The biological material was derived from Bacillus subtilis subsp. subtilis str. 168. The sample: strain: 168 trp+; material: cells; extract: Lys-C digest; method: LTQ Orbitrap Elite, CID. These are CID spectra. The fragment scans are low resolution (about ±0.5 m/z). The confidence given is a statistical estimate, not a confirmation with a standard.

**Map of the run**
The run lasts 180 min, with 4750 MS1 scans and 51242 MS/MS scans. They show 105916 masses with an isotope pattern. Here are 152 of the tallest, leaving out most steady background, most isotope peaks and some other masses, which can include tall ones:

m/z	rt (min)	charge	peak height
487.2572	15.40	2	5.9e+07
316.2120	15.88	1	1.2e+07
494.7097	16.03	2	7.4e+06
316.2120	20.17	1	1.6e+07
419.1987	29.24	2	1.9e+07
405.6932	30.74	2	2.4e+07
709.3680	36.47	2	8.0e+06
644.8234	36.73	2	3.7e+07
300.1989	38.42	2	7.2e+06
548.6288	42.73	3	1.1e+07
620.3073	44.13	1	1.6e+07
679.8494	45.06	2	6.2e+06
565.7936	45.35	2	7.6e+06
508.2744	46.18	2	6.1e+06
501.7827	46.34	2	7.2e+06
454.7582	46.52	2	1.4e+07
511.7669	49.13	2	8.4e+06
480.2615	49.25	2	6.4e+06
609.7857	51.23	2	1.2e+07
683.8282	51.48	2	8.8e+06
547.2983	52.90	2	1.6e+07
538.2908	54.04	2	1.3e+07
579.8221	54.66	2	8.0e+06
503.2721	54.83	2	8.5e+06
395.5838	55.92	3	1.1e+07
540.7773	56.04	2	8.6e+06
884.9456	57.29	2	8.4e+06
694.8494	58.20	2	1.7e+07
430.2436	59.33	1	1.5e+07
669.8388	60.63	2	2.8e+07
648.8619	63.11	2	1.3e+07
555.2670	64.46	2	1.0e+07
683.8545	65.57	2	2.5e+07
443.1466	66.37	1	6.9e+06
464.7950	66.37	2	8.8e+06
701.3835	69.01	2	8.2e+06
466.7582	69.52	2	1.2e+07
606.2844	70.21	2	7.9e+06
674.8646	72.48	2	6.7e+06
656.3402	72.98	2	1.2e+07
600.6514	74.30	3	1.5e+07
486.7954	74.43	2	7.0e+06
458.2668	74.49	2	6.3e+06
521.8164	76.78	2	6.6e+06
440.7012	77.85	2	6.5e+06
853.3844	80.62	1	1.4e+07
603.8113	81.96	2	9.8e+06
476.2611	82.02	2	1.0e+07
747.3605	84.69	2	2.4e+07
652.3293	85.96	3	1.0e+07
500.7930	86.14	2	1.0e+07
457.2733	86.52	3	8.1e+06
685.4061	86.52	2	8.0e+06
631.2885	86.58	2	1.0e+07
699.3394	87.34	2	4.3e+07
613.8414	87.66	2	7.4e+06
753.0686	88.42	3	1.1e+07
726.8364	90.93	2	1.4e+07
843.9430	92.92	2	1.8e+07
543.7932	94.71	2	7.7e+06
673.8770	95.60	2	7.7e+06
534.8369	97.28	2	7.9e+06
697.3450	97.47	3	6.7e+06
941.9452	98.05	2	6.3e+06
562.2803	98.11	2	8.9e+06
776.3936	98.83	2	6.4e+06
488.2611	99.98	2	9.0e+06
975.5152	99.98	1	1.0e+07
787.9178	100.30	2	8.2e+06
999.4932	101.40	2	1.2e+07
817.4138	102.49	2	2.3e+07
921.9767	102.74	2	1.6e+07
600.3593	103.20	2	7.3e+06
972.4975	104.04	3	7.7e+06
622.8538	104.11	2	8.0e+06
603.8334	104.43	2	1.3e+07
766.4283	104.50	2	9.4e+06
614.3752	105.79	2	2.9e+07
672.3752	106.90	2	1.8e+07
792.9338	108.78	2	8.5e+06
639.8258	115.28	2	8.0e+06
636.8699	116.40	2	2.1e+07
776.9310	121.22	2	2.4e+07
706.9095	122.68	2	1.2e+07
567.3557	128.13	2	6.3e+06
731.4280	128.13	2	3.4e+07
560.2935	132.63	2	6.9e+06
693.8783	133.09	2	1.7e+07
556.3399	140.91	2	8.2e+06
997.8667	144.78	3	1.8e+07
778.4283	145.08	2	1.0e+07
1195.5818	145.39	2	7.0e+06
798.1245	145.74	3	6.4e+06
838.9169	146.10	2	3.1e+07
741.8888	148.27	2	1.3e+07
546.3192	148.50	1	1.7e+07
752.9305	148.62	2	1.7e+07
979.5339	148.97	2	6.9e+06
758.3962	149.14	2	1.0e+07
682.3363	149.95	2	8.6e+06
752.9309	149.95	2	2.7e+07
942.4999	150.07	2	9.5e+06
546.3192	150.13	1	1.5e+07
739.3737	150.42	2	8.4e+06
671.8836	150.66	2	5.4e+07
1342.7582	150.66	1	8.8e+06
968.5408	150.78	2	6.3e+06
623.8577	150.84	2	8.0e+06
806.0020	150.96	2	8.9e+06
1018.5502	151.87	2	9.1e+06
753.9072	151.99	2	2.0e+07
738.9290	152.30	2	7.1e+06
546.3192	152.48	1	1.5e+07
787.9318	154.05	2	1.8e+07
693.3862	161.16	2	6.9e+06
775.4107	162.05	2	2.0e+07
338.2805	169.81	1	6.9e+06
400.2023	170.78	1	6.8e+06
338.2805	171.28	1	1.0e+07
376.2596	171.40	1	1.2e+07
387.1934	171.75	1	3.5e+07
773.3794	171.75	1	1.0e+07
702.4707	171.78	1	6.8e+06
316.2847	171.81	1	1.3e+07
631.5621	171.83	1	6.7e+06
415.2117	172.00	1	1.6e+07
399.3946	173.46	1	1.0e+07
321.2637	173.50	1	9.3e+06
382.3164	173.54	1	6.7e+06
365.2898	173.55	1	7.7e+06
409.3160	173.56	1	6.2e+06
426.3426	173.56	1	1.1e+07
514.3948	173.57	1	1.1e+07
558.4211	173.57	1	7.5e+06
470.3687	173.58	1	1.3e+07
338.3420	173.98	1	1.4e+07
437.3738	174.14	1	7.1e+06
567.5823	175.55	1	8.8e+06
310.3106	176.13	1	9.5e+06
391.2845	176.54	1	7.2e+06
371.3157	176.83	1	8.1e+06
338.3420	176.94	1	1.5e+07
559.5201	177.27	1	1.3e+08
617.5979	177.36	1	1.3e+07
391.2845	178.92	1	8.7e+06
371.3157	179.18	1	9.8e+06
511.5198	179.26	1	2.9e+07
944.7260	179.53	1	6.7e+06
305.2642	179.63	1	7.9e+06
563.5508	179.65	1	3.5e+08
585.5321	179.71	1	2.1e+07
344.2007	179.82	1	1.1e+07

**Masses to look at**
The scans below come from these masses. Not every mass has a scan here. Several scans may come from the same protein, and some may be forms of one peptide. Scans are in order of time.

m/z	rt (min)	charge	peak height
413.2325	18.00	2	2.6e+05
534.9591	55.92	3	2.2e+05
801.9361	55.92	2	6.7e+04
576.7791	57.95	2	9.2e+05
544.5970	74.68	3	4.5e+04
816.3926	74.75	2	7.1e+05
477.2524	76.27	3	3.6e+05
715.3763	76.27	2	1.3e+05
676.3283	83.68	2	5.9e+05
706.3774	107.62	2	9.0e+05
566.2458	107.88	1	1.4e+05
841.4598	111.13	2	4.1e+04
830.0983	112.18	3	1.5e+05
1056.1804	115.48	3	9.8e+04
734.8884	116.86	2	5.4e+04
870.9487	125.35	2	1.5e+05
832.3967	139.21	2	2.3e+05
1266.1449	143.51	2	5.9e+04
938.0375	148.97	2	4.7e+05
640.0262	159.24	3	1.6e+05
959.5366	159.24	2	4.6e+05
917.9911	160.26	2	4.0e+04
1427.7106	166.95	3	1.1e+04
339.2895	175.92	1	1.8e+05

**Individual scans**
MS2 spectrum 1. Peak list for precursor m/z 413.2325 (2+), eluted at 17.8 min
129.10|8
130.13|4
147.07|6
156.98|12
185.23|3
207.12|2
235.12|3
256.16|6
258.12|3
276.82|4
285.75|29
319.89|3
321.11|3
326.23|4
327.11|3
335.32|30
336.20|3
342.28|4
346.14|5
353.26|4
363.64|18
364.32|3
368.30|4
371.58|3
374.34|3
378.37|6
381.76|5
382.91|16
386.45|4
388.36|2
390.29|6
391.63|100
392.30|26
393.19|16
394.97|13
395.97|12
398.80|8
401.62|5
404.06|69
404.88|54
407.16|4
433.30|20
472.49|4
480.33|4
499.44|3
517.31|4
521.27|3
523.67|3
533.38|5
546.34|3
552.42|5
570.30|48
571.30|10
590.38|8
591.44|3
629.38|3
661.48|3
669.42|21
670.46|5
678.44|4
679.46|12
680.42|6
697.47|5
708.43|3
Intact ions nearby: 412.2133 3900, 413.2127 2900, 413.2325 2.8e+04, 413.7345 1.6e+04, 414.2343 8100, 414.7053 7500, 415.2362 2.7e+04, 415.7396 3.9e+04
Matched peaks: 129.10 [a1 or y1-H2O] | 147.07 [y1] | 156.98 [b1] | 256.16 [b2] | 258.12 [y2-NH3] | 285.75 [y5++] | 335.32 [y6++] | 346.14 [y3] | 393.19 [b3] | 404.06 [precursor-H2O++] | 433.30 [y4] | 480.33 [b4] | 533.38 [b5-H2O] | 570.30 [y5] | 571.30 [y5 isotope] | 669.42 [y6] | 670.46 [y6 isotope] | 679.46 [b6] | 680.42 [b6 isotope]
Top hit: [Carbamyl]-IVHSAQK (0.85) / another sequence or form (0.15)

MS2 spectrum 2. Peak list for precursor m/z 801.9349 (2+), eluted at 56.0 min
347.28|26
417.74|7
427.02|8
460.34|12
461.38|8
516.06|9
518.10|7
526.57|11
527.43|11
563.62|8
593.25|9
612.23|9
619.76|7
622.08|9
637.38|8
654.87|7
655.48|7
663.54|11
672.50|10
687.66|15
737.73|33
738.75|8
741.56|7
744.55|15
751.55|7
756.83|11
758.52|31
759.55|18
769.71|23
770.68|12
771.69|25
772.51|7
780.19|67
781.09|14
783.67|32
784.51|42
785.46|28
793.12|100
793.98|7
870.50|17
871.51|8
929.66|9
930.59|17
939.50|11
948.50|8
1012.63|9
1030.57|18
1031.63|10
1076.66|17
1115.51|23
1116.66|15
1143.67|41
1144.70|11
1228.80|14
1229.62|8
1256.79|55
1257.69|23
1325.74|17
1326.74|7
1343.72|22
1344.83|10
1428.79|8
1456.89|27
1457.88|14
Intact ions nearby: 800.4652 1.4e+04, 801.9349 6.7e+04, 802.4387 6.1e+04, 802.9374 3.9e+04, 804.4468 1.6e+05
Matched peaks: 347.28 [y3] | 417.74 [y7++] | 460.34 [y4] | 516.06 [b10++] | 527.43 [b5] | 637.38 [b7-H2O] | 655.48 [b7] | 672.50 [b13++] | 737.73 [y14++] | 741.56 [a8] | 751.55 [b8-H2O] | 793.12 [precursor-H2O++] | 870.50 [b9] | 871.51 [b9 isotope] | 930.59 [y8-H2O] | 948.50 [y8] | 1012.63 [b10-H2O] | 1030.57 [b10] | 1031.63 [b10 isotope] | 1076.66 [y10] | 1143.67 [b11] | 1144.70 [b11 isotope] | 1256.79 [b12] | 1257.69 [b12 isotope] | 1325.74 [b13-H2O] | 1343.72 [b13] | 1344.83 [b13 isotope] | 1456.89 [b14] | 1457.88 [b14 isotope]
Top hit: EVAARGANTC[Carbamidomethyl]IISLK (0.99)

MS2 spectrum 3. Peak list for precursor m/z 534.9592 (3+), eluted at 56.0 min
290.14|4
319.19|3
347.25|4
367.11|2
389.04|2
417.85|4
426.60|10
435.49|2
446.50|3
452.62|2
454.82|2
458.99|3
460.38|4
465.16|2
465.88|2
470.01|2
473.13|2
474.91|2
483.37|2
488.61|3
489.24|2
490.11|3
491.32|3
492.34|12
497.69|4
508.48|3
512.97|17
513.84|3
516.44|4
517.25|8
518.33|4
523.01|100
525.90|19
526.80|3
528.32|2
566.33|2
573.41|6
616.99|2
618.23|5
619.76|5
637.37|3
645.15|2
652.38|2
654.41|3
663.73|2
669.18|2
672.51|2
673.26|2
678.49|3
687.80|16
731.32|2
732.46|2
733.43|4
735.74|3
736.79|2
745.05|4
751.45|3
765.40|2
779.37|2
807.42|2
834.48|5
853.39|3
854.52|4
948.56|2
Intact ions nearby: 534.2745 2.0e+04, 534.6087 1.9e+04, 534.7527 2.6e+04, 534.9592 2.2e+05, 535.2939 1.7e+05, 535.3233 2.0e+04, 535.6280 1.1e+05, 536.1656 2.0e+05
The same neutral mass as scan 2, in a different charge state and at about the same time. The peaks in common include that scan's y3, y4, y7++ and y8.
Matched peaks: 347.25 [y3] | 417.85 [y7++] | 426.60 [b9-H2O++] | 460.38 [y4] | 474.91 [y8++] | 492.34 [y14+++] | 573.41 [y5] | 637.37 [b7-H2O] | 687.80 [y13++] | 733.43 [y6] | 834.48 [y7] | 948.56 [y8]
Top hit: EVAARGANTC[Carbamidomethyl]IISLK (0.99)

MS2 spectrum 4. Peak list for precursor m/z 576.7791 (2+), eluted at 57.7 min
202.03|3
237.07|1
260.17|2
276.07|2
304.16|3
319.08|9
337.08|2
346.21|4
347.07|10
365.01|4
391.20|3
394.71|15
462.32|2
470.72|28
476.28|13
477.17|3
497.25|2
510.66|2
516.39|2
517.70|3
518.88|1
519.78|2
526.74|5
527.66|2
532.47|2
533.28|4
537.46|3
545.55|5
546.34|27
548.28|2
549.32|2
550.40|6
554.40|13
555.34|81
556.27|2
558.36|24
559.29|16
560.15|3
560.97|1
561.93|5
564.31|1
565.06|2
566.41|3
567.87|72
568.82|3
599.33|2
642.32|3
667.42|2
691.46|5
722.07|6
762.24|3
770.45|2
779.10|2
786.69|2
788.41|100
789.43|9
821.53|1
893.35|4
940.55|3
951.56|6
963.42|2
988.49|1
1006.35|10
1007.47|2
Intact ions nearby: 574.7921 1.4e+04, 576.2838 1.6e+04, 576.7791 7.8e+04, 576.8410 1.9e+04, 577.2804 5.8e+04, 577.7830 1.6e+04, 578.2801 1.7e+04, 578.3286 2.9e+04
Matched peaks: 202.03 [b2] | 337.08 [a3] | 346.21 [y5++] | 347.07 [b3-H2O] | 365.01 [b3] | 391.20 [y3] | 394.71 [y6++] | 476.28 [y7++] | 526.74 [y8++] | 554.40 [y4] | 567.87 [precursor-H2O++] | 599.33 [b5] | 691.46 [y5] | 762.24 [b6] | 770.45 [y6-H2O] | 788.41 [y6] | 789.43 [y6 isotope] | 893.35 [b7] | 951.56 [y7] | 1006.35 [b8] | 1007.47 [b8 isotope]
Top hit: [Carbamyl]-GTYPHYMLK (0.80) / another sequence or form (0.20)

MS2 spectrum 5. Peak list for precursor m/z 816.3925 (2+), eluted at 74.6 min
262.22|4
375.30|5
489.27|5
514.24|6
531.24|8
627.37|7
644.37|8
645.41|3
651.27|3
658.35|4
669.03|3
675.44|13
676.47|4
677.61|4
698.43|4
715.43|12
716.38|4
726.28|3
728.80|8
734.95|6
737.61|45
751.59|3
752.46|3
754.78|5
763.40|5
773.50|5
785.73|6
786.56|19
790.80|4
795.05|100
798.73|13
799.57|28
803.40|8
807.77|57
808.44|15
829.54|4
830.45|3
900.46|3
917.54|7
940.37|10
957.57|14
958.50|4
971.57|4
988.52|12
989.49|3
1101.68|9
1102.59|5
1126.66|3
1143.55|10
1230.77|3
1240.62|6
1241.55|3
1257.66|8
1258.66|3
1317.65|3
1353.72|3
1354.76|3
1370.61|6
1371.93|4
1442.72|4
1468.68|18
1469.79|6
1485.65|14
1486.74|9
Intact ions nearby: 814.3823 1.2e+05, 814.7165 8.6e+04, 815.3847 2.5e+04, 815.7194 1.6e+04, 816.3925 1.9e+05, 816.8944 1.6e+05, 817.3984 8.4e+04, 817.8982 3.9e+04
Matched peaks: 262.22 [y2] | 375.30 [y3] | 489.27 [y4] | 514.24 [b4-NH3] | 531.24 [b4] | 627.37 [b5-NH3] | 644.37 [b5] | 645.41 [b5 isotope] | 658.35 [y5-NH3] | 675.44 [y5] | 676.47 [y5 isotope] | 698.43 [b6-NH3] | 715.43 [b6] | 716.38 [b6 isotope] | 737.61 [y12++] | 803.40 [y6] | 807.77 [precursor-H2O++] | 829.54 [b7] | 830.45 [b7 isotope] | 900.46 [y7-NH3] | 917.54 [y7] | 940.37 [b8-NH3] | 957.57 [b8] | 958.50 [b8 isotope] | 971.57 [y8-NH3] | 988.52 [y8] | 989.49 [y8 isotope] | 1101.68 [y9] | 1102.59 [y9 isotope] | 1126.66 [b9-NH3] | 1143.55 [b9] | 1230.77 [y10] | 1240.62 [b10-NH3] | 1241.55 [b10-NH3 isotope] | 1257.66 [b10] | 1258.66 [b10 isotope] | 1317.65 [y11] | 1353.72 [b11-NH3] | 1354.76 [b11-NH3 isotope] | 1370.61 [b11] | 1468.68 [b12-NH3] | 1469.79 [b12-NH3 isotope] | 1485.65 [b12] | 1486.74 [b12 isotope]
Top hit: [Carbamyl]-DRSEIANQWNLDK (0.85) / another sequence or form (0.15)

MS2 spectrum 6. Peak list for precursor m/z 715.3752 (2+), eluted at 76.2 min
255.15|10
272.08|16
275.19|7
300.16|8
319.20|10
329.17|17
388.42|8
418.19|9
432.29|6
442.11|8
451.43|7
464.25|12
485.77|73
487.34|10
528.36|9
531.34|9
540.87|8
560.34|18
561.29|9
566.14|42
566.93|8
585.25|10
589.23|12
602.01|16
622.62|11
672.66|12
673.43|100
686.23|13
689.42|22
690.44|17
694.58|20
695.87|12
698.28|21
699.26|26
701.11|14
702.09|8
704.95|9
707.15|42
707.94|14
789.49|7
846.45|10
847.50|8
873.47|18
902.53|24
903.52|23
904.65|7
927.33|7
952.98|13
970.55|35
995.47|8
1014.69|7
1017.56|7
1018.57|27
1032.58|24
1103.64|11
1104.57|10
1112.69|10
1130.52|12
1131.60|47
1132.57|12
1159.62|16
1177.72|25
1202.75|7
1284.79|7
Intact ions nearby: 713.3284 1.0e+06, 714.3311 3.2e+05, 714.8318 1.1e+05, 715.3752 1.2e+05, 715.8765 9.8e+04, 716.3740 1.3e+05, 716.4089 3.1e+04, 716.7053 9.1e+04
Matched peaks: 272.08 [a2] | 300.16 [b2] | 432.29 [y3] | 528.36 [b4] | 560.34 [y5] | 561.29 [y5 isotope] | 566.14 [y10++] | 622.62 [y11++] | 689.42 [y6] | 902.53 [y8] | 927.33 [b8] | 1017.56 [y9] | 1112.69 [y10-H2O] | 1130.52 [y10]
Top hit: WILDNVEGAREK (0.99)

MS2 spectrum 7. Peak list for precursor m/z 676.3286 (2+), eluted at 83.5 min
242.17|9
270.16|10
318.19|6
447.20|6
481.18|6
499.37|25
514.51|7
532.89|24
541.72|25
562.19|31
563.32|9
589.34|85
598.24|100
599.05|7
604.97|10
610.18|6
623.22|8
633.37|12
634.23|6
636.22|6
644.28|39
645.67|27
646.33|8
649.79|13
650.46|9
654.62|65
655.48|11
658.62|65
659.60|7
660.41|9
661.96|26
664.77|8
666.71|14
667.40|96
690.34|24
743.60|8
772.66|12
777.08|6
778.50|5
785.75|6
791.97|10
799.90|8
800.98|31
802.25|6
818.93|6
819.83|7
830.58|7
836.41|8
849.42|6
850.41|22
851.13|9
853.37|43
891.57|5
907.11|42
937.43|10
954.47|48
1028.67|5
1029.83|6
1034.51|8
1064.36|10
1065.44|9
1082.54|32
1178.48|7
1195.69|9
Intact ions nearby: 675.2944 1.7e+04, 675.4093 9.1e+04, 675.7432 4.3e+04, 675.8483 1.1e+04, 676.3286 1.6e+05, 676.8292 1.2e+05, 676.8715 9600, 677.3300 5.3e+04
Matched peaks: 242.17 [a2] | 270.16 [b2] | 318.19 [y3] | 447.20 [y4] | 481.18 [b4-H2O] | 499.37 [b4] | 532.89 [y9-H2O++] | 541.72 [y9++] | 562.19 [y5] | 563.32 [y5 isotope] | 598.24 [y10++] | 644.28 [b5-H2O] | 667.40 [precursor-H2O++] | 690.34 [y6] | 836.41 [y7-NH3] | 853.37 [y7] | 937.43 [y8-NH3] | 954.47 [y8] | 1034.51 [b8] | 1082.54 [y9] | 1178.48 [y10-NH3] | 1195.69 [y10]
Top hit: [Carbamyl]-IIQTYQDENGK (0.80) / another sequence or form (0.20)

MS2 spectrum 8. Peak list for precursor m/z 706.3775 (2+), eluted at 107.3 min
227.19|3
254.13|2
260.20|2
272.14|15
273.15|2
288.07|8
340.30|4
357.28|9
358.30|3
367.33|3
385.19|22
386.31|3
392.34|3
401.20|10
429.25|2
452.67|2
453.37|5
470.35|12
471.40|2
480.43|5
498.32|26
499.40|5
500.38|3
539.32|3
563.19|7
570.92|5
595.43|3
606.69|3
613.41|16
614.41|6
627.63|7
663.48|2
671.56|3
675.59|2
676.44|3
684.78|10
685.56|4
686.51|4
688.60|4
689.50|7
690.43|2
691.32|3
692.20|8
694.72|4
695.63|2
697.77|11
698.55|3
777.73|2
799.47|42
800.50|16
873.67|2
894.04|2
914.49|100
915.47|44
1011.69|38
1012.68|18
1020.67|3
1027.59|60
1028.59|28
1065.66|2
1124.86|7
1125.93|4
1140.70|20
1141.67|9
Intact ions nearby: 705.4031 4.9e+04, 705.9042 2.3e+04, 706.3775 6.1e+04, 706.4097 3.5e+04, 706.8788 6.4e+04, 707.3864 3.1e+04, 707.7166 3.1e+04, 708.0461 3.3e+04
Matched peaks: 254.13 [b3-H2O] | 272.14 [b3] | 357.28 [a4] | 367.33 [b4-H2O] | 385.19 [b4] | 386.31 [b4 isotope] | 392.34 [y4] | 470.35 [a5] | 480.43 [b5-H2O] | 498.32 [b5] | 499.40 [b5 isotope] | 539.32 [y5] | 570.92 [y10++] | 595.43 [b6-H2O] | 613.41 [b6] | 614.41 [b6 isotope] | 697.77 [precursor-H2O++] | 799.47 [y7] | 800.50 [y7 isotope] | 873.67 [b8] | 914.49 [y8] | 915.47 [y8 isotope] | 1020.67 [b9] | 1027.59 [y9] | 1028.59 [y9 isotope] | 1140.70 [y10] | 1141.67 [y10 isotope]
Top hit: TGLLIDPYFSGTK (0.99)

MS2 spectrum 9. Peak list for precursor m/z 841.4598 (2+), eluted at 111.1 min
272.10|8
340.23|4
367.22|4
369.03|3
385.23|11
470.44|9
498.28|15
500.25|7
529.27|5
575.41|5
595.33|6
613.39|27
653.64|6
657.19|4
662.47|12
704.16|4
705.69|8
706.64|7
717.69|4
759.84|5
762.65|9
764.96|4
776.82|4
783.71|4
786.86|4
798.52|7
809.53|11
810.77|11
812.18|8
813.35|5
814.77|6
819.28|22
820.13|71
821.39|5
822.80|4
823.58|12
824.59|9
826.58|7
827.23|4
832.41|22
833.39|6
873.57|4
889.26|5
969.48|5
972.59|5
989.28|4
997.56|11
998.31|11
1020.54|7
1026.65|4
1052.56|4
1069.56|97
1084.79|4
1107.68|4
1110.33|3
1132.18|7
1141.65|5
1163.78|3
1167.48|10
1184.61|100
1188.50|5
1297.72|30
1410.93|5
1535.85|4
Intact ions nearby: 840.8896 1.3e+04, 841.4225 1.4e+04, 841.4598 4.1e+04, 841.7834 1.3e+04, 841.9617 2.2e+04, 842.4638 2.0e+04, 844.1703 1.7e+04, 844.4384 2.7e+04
Relative to scan 8, the neutral mass is about 270.16 Da heavier. Shared peaks include that scan's b3, b4, b5, b6, b8 and b9. Moved by the same mass: that scan's y4 to 662.47 (y6 here), y5 to 809.53 (y7 here), y7 to 1069.56 (y9 here), y8 to 1184.61 (y10 here), y9 to 1297.72 (y11 here).
Matched peaks: 272.10 [b3] | 367.22 [b4-H2O] | 385.23 [b4] | 470.44 [a5] | 498.28 [b5] | 500.25 [y4-H2O] | 575.41 [y5] | 595.33 [b6-H2O] | 613.39 [b6] | 662.47 [y6] | 762.65 [y13++] | 809.53 [y7] | 832.41 [precursor-H2O++] | 873.57 [b8] | 972.59 [y8] | 1020.54 [b9] | 1052.56 [y9-NH3] | 1069.56 [y9] | 1107.68 [b10] | 1167.48 [y10-NH3] | 1184.61 [y10] | 1297.72 [y11] | 1535.85 [b14]
Top hit: TGLLIDPYFSGTK[Carbamyl]VK (0.85) / another sequence or form (0.15)

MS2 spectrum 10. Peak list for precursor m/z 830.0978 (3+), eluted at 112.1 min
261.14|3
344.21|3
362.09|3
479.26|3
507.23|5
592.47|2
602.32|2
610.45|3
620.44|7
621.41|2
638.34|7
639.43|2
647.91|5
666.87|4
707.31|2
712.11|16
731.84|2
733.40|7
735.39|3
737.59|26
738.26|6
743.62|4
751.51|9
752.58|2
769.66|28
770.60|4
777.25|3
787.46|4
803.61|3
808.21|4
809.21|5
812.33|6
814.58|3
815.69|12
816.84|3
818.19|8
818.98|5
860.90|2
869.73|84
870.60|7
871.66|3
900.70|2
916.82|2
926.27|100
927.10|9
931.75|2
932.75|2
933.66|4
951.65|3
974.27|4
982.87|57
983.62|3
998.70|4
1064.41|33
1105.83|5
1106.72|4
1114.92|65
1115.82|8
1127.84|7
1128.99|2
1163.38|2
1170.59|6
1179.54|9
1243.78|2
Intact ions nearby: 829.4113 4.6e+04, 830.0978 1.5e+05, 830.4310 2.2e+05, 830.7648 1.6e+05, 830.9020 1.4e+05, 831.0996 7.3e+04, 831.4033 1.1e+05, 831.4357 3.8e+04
Matched peaks: 362.09 [b3] | 638.34 [b5] | 639.43 [b5 isotope] | 647.91 [y12++] | 712.11 [y13++] | 733.40 [b6-H2O] | 737.59 [y20-H2O+++] | 751.51 [b6] | 752.58 [b6 isotope] | 769.66 [y14++] | 869.73 [y16++] | 926.27 [y17++] | 951.65 [b8] | 982.87 [y18++] | 1064.41 [y19++] | 1114.92 [y20++ or b20++] | 1179.54 [y21++]
Top hit: METYILSLDQGTTSSRAILFNK (0.90)

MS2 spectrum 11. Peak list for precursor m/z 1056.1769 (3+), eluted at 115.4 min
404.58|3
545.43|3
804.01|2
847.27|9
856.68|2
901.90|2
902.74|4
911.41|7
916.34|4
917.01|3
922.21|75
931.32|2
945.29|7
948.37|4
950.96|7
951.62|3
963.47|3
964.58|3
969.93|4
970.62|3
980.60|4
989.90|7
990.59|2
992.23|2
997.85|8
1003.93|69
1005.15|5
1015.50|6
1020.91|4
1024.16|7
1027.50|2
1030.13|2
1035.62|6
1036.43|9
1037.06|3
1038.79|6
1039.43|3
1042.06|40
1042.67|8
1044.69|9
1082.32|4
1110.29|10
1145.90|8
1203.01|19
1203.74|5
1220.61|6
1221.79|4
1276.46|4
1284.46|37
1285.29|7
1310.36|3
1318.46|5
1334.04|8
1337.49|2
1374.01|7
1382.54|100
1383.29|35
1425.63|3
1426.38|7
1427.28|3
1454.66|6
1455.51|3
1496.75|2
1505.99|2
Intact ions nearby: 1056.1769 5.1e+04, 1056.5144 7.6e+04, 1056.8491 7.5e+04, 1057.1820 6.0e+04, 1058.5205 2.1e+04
Matched peaks: 545.43 [y4] | 847.27 [y14++] | 922.21 [y23+++] | 948.37 [b9] | 963.47 [y7] | 997.85 [y26-H2O+++ or y26-NH3+++] | 1003.93 [y16++] | 1044.69 [y17-H2O++] | 1110.29 [y18++] | 1203.01 [y20++] | 1220.61 [y10] | 1221.79 [y10 isotope] | 1284.46 [y21++] | 1382.54 [y23++] | 1425.63 [y24++]
Top hit: [Carbamyl]-DTGSPVYNAIVWQSRQTSGIC[Carbamidomethyl]EELREK (0.65) / another sequence or form (0.35)

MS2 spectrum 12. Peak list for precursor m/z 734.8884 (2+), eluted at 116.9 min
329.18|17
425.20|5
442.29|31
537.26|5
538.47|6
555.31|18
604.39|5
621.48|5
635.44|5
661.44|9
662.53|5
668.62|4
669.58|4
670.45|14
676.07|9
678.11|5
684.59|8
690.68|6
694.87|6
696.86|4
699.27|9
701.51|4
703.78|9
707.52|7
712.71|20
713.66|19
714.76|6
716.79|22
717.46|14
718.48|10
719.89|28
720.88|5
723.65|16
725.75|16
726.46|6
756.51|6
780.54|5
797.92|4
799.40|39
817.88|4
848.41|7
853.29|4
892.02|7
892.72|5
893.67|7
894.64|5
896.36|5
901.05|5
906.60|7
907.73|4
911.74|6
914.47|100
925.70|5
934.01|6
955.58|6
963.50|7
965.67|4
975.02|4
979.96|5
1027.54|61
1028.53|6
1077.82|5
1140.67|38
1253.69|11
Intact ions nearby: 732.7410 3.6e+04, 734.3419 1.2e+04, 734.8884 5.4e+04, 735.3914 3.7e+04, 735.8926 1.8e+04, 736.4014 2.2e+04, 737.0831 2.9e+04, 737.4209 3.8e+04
Compared with scan 8, the neutral mass is about 57.02 Da heavier. Recurring here: that scan's y7, y8, y9 and y10. Shifted by that mass: scan 8's b3 to 329.18, b4 to 442.29, b5 to 555.31, b6 to 670.45.
Matched peaks: 329.18 [b3] | 442.29 [b4] | 537.26 [b5-H2O] | 555.31 [b5] | 670.45 [b6] | 725.75 [precursor-H2O++] | 799.40 [y7] | 896.36 [y8-H2O] | 914.47 [y8] | 1027.54 [y9] | 1028.53 [y9 isotope] | 1140.67 [y10] | 1253.69 [y11]
Top hit: [Carbamidomethyl]-TGLLIDPYFSGTK (0.55) / another sequence or form (0.45)

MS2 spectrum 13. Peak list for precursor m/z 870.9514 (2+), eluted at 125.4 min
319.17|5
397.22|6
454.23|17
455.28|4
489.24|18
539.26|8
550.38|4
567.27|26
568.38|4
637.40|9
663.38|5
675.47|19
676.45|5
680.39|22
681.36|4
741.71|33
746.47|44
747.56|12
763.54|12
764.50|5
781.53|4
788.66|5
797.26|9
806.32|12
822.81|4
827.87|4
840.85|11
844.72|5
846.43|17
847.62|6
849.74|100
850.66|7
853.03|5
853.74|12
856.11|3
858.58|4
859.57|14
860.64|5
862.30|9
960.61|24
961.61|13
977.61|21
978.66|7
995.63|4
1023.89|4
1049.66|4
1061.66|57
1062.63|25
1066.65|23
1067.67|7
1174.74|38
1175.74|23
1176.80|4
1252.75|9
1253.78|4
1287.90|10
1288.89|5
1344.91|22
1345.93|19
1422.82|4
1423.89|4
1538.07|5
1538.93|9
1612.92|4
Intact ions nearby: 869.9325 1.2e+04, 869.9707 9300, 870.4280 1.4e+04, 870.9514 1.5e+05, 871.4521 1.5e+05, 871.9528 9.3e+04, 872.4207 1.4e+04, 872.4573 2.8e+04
Matched peaks: 319.17 [y3] | 397.22 [b3] | 454.23 [b4] | 455.28 [b4 isotope] | 489.24 [y5] | 539.26 [a5] | 567.27 [b5] | 568.38 [b5 isotope] | 663.38 [b6-NH3] | 675.47 [y6] | 676.45 [y6 isotope] | 680.39 [b6] | 681.36 [b6 isotope] | 741.71 [y14++] | 746.47 [y7] | 747.56 [y7 isotope] | 763.54 [b7-H2O] | 764.50 [b7-H2O isotope] | 781.53 [b7] | 797.26 [y15-H2O++] | 806.32 [y15++] | 859.57 [y8] | 860.64 [y8 isotope] | 862.30 [precursor-H2O++] | 960.61 [y9] | 961.61 [y9 isotope] | 977.61 [b9-H2O] | 978.66 [b9-H2O isotope] | 995.63 [b9] | 1049.66 [b10-NH3] | 1061.66 [y10] | 1062.63 [y10 isotope] | 1066.65 [b10] | 1067.67 [b10 isotope] | 1174.74 [y11] | 1175.74 [y11 isotope] | 1252.75 [b11] | 1253.78 [b11 isotope] | 1287.90 [y12] | 1288.89 [y12 isotope] | 1344.91 [y13] | 1345.93 [y13 isotope] | 1422.82 [b13] | 1423.89 [b13 isotope]
Top hit: [Carbamyl]-SEHGLLTTIAWGIDGK (0.80) / another sequence or form (0.20)

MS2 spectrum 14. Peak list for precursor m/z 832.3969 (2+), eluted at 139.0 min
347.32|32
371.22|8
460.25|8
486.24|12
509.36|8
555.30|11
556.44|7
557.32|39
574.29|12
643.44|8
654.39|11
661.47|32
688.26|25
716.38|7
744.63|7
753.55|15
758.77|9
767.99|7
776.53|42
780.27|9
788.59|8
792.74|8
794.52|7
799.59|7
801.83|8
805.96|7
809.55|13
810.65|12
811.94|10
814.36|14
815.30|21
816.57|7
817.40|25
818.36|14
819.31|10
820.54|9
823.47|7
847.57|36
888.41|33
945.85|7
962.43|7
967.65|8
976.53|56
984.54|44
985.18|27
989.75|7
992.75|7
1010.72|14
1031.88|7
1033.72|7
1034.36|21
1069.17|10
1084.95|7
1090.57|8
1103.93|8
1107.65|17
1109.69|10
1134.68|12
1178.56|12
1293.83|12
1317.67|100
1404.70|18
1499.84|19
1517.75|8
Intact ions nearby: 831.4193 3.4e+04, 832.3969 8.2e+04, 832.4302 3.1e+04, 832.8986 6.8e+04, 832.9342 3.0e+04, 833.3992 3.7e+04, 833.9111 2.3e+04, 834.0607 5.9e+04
Matched peaks: 347.32 [y3] | 371.22 [b3] | 460.25 [y4] | 486.24 [b4] | 557.32 [b5] | 574.29 [y5] | 643.44 [y6-H2O] | 661.47 [y6] | 688.26 [b6] | 744.63 [y14-H2O++] | 753.55 [y14++] | 776.53 [y7] | 817.40 [b7] | 818.36 [b7 isotope] | 823.47 [precursor-H2O++] | 847.57 [y8] | 888.41 [b8] | 976.53 [y9] | 1090.57 [b10 or y10-NH3] | 1107.65 [y10] | 1178.56 [y11] | 1317.67 [b12] | 1404.70 [b13] | 1517.75 [b14]
Top hit: [Carbamyl]-DVLDAMEADSNISLK (0.90)

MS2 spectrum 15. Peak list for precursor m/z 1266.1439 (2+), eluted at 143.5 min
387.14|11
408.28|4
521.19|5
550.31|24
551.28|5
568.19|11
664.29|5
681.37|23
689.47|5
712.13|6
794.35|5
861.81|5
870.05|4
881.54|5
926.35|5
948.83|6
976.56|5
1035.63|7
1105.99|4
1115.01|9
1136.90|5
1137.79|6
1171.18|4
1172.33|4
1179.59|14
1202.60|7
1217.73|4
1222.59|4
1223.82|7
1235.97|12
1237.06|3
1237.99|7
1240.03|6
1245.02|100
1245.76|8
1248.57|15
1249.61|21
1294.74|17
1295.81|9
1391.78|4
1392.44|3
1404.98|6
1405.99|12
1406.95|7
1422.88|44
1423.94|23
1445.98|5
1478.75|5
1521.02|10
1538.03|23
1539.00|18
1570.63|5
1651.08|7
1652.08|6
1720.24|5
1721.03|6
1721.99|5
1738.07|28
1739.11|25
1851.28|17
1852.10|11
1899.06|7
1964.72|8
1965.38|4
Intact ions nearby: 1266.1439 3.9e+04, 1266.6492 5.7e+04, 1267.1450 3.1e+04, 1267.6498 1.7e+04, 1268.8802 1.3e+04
Relative to scan 10, this peptide measures about 43.00 Da heavier. Recurring here: scan 10's y13++, y17++ and y21++. Moved by the same mass: scan 10's b5 to 681.37, b6 to 794.35.
Matched peaks: 387.14 [b3-H2O] | 408.28 [y3] | 550.31 [b4-H2O] | 551.28 [b4-H2O isotope] | 568.19 [b4] | 681.37 [b5] | 712.13 [y13++] | 794.35 [b6] | 861.81 [y7] | 881.54 [b7] | 926.35 [y17++] | 948.83 [y8] | 976.56 [b8-H2O] | 1035.63 [y9] | 1115.01 [y20++] | 1136.90 [y10] | 1179.59 [y21++] | 1294.74 [b11 or y12] | 1404.98 [y13-H2O] | 1405.99 [y13-NH3] | 1406.95 [y13-NH3 isotope] | 1422.88 [y13] | 1423.94 [y13 isotope] | 1478.75 [b13-H2O] | 1521.02 [y14-NH3] | 1538.03 [y14] | 1539.00 [y14 isotope] | 1651.08 [y15] | 1652.08 [y15 isotope] | 1721.03 [y16-NH3] | 1721.99 [y16-NH3 isotope] | 1738.07 [y16] | 1739.11 [y16 isotope] | 1851.28 [y17] | 1852.10 [y17 isotope]
Top hit: [Carbamyl]-METYILSLDQGTTSSRAILFNK (0.85) / another sequence or form (0.15)

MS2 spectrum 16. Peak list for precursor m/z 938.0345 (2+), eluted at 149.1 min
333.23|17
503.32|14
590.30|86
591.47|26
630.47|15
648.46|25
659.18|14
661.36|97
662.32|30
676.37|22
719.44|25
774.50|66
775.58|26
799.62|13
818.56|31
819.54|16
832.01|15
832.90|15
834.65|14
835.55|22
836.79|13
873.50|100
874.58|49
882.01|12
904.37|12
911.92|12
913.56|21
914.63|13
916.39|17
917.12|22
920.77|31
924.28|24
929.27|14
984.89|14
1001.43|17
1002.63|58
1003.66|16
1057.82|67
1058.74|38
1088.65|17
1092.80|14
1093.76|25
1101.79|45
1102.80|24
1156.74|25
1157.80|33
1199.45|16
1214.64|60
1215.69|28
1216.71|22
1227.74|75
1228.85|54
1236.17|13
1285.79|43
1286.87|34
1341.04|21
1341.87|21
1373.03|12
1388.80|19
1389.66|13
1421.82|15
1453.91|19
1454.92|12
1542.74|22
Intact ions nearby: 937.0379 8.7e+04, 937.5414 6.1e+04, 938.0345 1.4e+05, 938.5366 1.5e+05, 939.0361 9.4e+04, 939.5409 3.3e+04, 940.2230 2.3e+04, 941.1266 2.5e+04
Matched peaks: 333.23 [y3] | 503.32 [y5] | 590.30 [y6] | 591.47 [y6 isotope] | 630.47 [b6-H2O] | 648.46 [b6] | 661.36 [y7] | 662.32 [y7 isotope] | 719.44 [b7] | 774.50 [y8] | 775.58 [y8 isotope] | 818.56 [b8] | 819.54 [b8 isotope] | 873.50 [y9] | 874.58 [y9 isotope] | 913.56 [b9-H2O] | 914.63 [b9-H2O isotope] | 929.27 [precursor-H2O++] | 1002.63 [b10] | 1003.66 [b10 isotope] | 1057.82 [y11] | 1058.74 [y11 isotope] | 1101.79 [b11] | 1102.80 [b11 isotope] | 1156.74 [y12] | 1214.64 [b12] | 1215.69 [b12 isotope] | 1227.74 [y13] | 1228.85 [y13 isotope] | 1285.79 [b13] | 1286.87 [b13 isotope] | 1341.04 [y14] | 1341.87 [y14 isotope] | 1373.03 [b14] | 1453.91 [b15-H2O]
Top hit: AYTAQIAVLAVLASVAADK (0.99)

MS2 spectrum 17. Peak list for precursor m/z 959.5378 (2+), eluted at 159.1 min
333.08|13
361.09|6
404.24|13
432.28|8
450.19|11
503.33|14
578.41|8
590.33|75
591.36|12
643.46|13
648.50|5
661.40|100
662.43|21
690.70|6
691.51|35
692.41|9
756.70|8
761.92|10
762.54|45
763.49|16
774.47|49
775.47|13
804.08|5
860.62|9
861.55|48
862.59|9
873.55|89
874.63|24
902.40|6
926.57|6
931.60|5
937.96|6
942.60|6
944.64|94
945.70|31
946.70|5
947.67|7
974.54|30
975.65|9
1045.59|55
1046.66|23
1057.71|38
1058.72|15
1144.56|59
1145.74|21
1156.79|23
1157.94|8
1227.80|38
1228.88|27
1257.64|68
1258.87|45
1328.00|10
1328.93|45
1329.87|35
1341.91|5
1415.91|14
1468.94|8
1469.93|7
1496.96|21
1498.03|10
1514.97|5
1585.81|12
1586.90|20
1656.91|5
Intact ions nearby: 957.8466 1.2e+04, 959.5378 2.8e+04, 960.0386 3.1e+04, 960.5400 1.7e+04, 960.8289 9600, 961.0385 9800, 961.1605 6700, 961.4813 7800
Compared with scan 16, the neutral mass is about 43.01 Da heavier. Shared peaks include scan 16's y5, y6, y7, y8, y9, y11, y12 and y13. Shifted by that mass: that scan's b6 to 691.51, b7 to 762.54, b8 to 861.55, b10 to 1045.59, b11 to 1144.56.
Matched peaks: 333.08 [y3] | 361.09 [b3-H2O] | 404.24 [y4] | 432.28 [b4-H2O] | 450.19 [b4] | 503.33 [y5] | 578.41 [b5] | 590.33 [y6] | 591.36 [y6 isotope] | 643.46 [y7-H2O] | 661.40 [y7] | 662.43 [y7 isotope] | 691.51 [b6] | 692.41 [b6 isotope] | 762.54 [b7] | 763.49 [b7 isotope] | 774.47 [y8] | 775.47 [y8 isotope] | 861.55 [b8] | 862.59 [b8 isotope] | 873.55 [y9] | 874.63 [y9 isotope] | 926.57 [y10-H2O] | 944.64 [y10] | 945.70 [y10 isotope] | 974.54 [b9] | 975.65 [b9 isotope] | 1045.59 [b10] | 1046.66 [b10 isotope] | 1057.71 [y11] | 1058.72 [y11 isotope] | 1144.56 [b11] | 1145.74 [b11 isotope] | 1156.79 [y12] | 1157.94 [y12 isotope] | 1227.80 [y13] | 1228.88 [y13 isotope] | 1257.64 [b12] | 1328.93 [b13] | 1329.87 [b13 isotope] | 1415.91 [b14] | 1468.94 [y15] | 1469.93 [y15 isotope] | 1496.96 [b15-H2O] | 1498.03 [b15-H2O isotope] | 1514.97 [b15] | 1585.81 [b16] | 1656.91 [b17]
Top hit: [Carbamyl]-AYTAQIAVLAVLASVAADK (0.90)

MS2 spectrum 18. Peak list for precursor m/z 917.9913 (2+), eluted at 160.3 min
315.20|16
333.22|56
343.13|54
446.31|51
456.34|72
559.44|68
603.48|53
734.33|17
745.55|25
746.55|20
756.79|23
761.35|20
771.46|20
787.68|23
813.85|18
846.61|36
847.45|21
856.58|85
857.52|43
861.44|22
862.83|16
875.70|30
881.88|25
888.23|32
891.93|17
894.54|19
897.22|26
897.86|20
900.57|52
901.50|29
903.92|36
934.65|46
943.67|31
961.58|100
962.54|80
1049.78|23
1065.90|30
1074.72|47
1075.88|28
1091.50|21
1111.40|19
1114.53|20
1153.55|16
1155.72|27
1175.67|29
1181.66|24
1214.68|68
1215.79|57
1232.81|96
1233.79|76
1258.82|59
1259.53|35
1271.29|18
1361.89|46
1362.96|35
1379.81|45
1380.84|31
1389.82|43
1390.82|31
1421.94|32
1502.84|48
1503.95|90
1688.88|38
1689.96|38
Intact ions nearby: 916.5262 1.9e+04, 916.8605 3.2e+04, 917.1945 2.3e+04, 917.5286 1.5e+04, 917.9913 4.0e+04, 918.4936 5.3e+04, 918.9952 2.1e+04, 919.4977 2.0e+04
Matched peaks: 315.20 [a3] | 333.22 [y2] | 343.13 [b3] | 446.31 [y3] | 456.34 [b4] | 559.44 [y4] | 603.48 [b5] | 745.55 [y5] | 761.35 [b7] | 846.61 [y6] | 847.45 [y6 isotope] | 961.58 [y7] | 1074.72 [y8] | 1075.88 [y8 isotope] | 1175.67 [y9] | 1232.81 [y10] | 1233.79 [y10 isotope] | 1379.81 [y11] | 1380.84 [y11 isotope] | 1389.82 [b12] | 1390.82 [b12 isotope] | 1502.84 [b13] | 1688.88 [b14] | 1689.96 [b14 isotope]
Top hit: [Carbamyl]-GELLFGTIDTWLIWK (0.90)

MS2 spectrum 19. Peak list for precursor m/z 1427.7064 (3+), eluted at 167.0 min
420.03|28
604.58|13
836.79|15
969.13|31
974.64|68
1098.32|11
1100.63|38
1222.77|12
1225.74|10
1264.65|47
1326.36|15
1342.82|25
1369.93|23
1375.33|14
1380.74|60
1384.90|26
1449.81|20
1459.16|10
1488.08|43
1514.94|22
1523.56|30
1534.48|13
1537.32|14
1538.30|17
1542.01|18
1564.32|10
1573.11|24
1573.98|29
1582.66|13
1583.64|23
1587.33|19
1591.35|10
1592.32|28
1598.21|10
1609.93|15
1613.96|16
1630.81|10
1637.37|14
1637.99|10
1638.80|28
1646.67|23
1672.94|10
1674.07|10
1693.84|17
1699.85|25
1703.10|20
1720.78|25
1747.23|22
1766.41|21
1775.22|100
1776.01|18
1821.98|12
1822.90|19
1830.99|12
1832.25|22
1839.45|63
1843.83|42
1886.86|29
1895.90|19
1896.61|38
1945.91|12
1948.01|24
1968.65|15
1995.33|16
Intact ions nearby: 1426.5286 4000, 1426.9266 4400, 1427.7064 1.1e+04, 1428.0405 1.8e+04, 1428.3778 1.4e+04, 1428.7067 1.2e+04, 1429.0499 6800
Matched peaks: 974.64 [y17++] | 1098.32 [y29+++] | 1100.63 [y10] | 1264.65 [y34+++] | 1459.16 [y25++] | 1488.08 [y26++] | 1523.56 [y27++] | 1573.11 [y28++] | 1591.35 [b28++] | 1637.37 [y29-H2O++] | 1646.67 [y29++] | 1703.10 [y30++] | 1775.22 [y32++] | 1839.45 [y33++] | 1886.86 [b34++ or y34-H2O++] | 1895.90 [y34++] | 1948.01 [y17]
Top hit: [Carbamyl]-VNYALEGSIFVAGSAIQWLRDGLRMFQDSSLSESYAEK (0.35) / another sequence or form (0.65)

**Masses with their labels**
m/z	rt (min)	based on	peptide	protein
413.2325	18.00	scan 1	[Carbamyl]-IVHSAQK	glpK
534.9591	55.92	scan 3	EVAARGANTC[Carbamidomethyl]IISLK	glmS
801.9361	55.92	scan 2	EVAARGANTC[Carbamidomethyl]IISLK	glmS
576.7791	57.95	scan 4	[Carbamyl]-GTYPHYMLK (uncertain)	glmS, if the peptide is right
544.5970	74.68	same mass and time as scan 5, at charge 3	[Carbamyl]-DRSEIANQWNLDK	glpK
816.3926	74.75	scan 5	[Carbamyl]-DRSEIANQWNLDK	glpK
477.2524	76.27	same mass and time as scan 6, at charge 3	WILDNVEGAREK	glpK
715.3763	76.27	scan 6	WILDNVEGAREK	glpK
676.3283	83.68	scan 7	[Carbamyl]-IIQTYQDENGK (uncertain)	glmS, if the peptide is right
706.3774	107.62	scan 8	TGLLIDPYFSGTK	glpK
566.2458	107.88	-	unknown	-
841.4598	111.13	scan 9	TGLLIDPYFSGTK[Carbamyl]VK	glpK
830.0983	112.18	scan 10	METYILSLDQGTTSSRAILFNK	glpK
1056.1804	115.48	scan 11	[Carbamyl]-DTGSPVYNAIVWQSRQTSGIC[Carbamidomethyl]EELREK (uncertain)	glpK, if the peptide is right
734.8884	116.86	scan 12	[Carbamidomethyl]-TGLLIDPYFSGTK (uncertain)	glpK, if the peptide is right
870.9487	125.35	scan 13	[Carbamyl]-SEHGLLTTIAWGIDGK (uncertain)	glpK, if the peptide is right
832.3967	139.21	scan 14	[Carbamyl]-DVLDAMEADSNISLK	glpK
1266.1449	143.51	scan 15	[Carbamyl]-METYILSLDQGTTSSRAILFNK	glpK
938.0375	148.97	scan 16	AYTAQIAVLAVLASVAADK	glmS
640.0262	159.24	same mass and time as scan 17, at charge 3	[Carbamyl]-AYTAQIAVLAVLASVAADK	glmS
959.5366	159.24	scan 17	[Carbamyl]-AYTAQIAVLAVLASVAADK	glmS
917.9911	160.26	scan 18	[Carbamyl]-GELLFGTIDTWLIWK	glpK
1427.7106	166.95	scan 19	[Carbamyl]-VNYALEGSIFVAGSAIQWLRDGLRMFQDSSLSESYAEK (only a guess)	glpK, if the peptide is right
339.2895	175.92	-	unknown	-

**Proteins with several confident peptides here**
- Scans 1, 5, 6, 8, 9, 10, 14, 15 and 18: 8 peptides of Glycerol kinase (glpK, P18157). These scans cover residues 1-22, 26-32, 127-153, 157-171, 389-403 and 455-467 of its 496 residues. Scans 11, 12, 13 and 19 may belong here too.
- Scans 2, 3, 16 and 17: 2 peptides of Glutamine--fructose-6-phosphate aminotransferase [isomerizing] (glmS, P0CI73). These scans cover residues 401-419 and 531-545 of its 600 residues. Scans 4 and 7 may belong here too.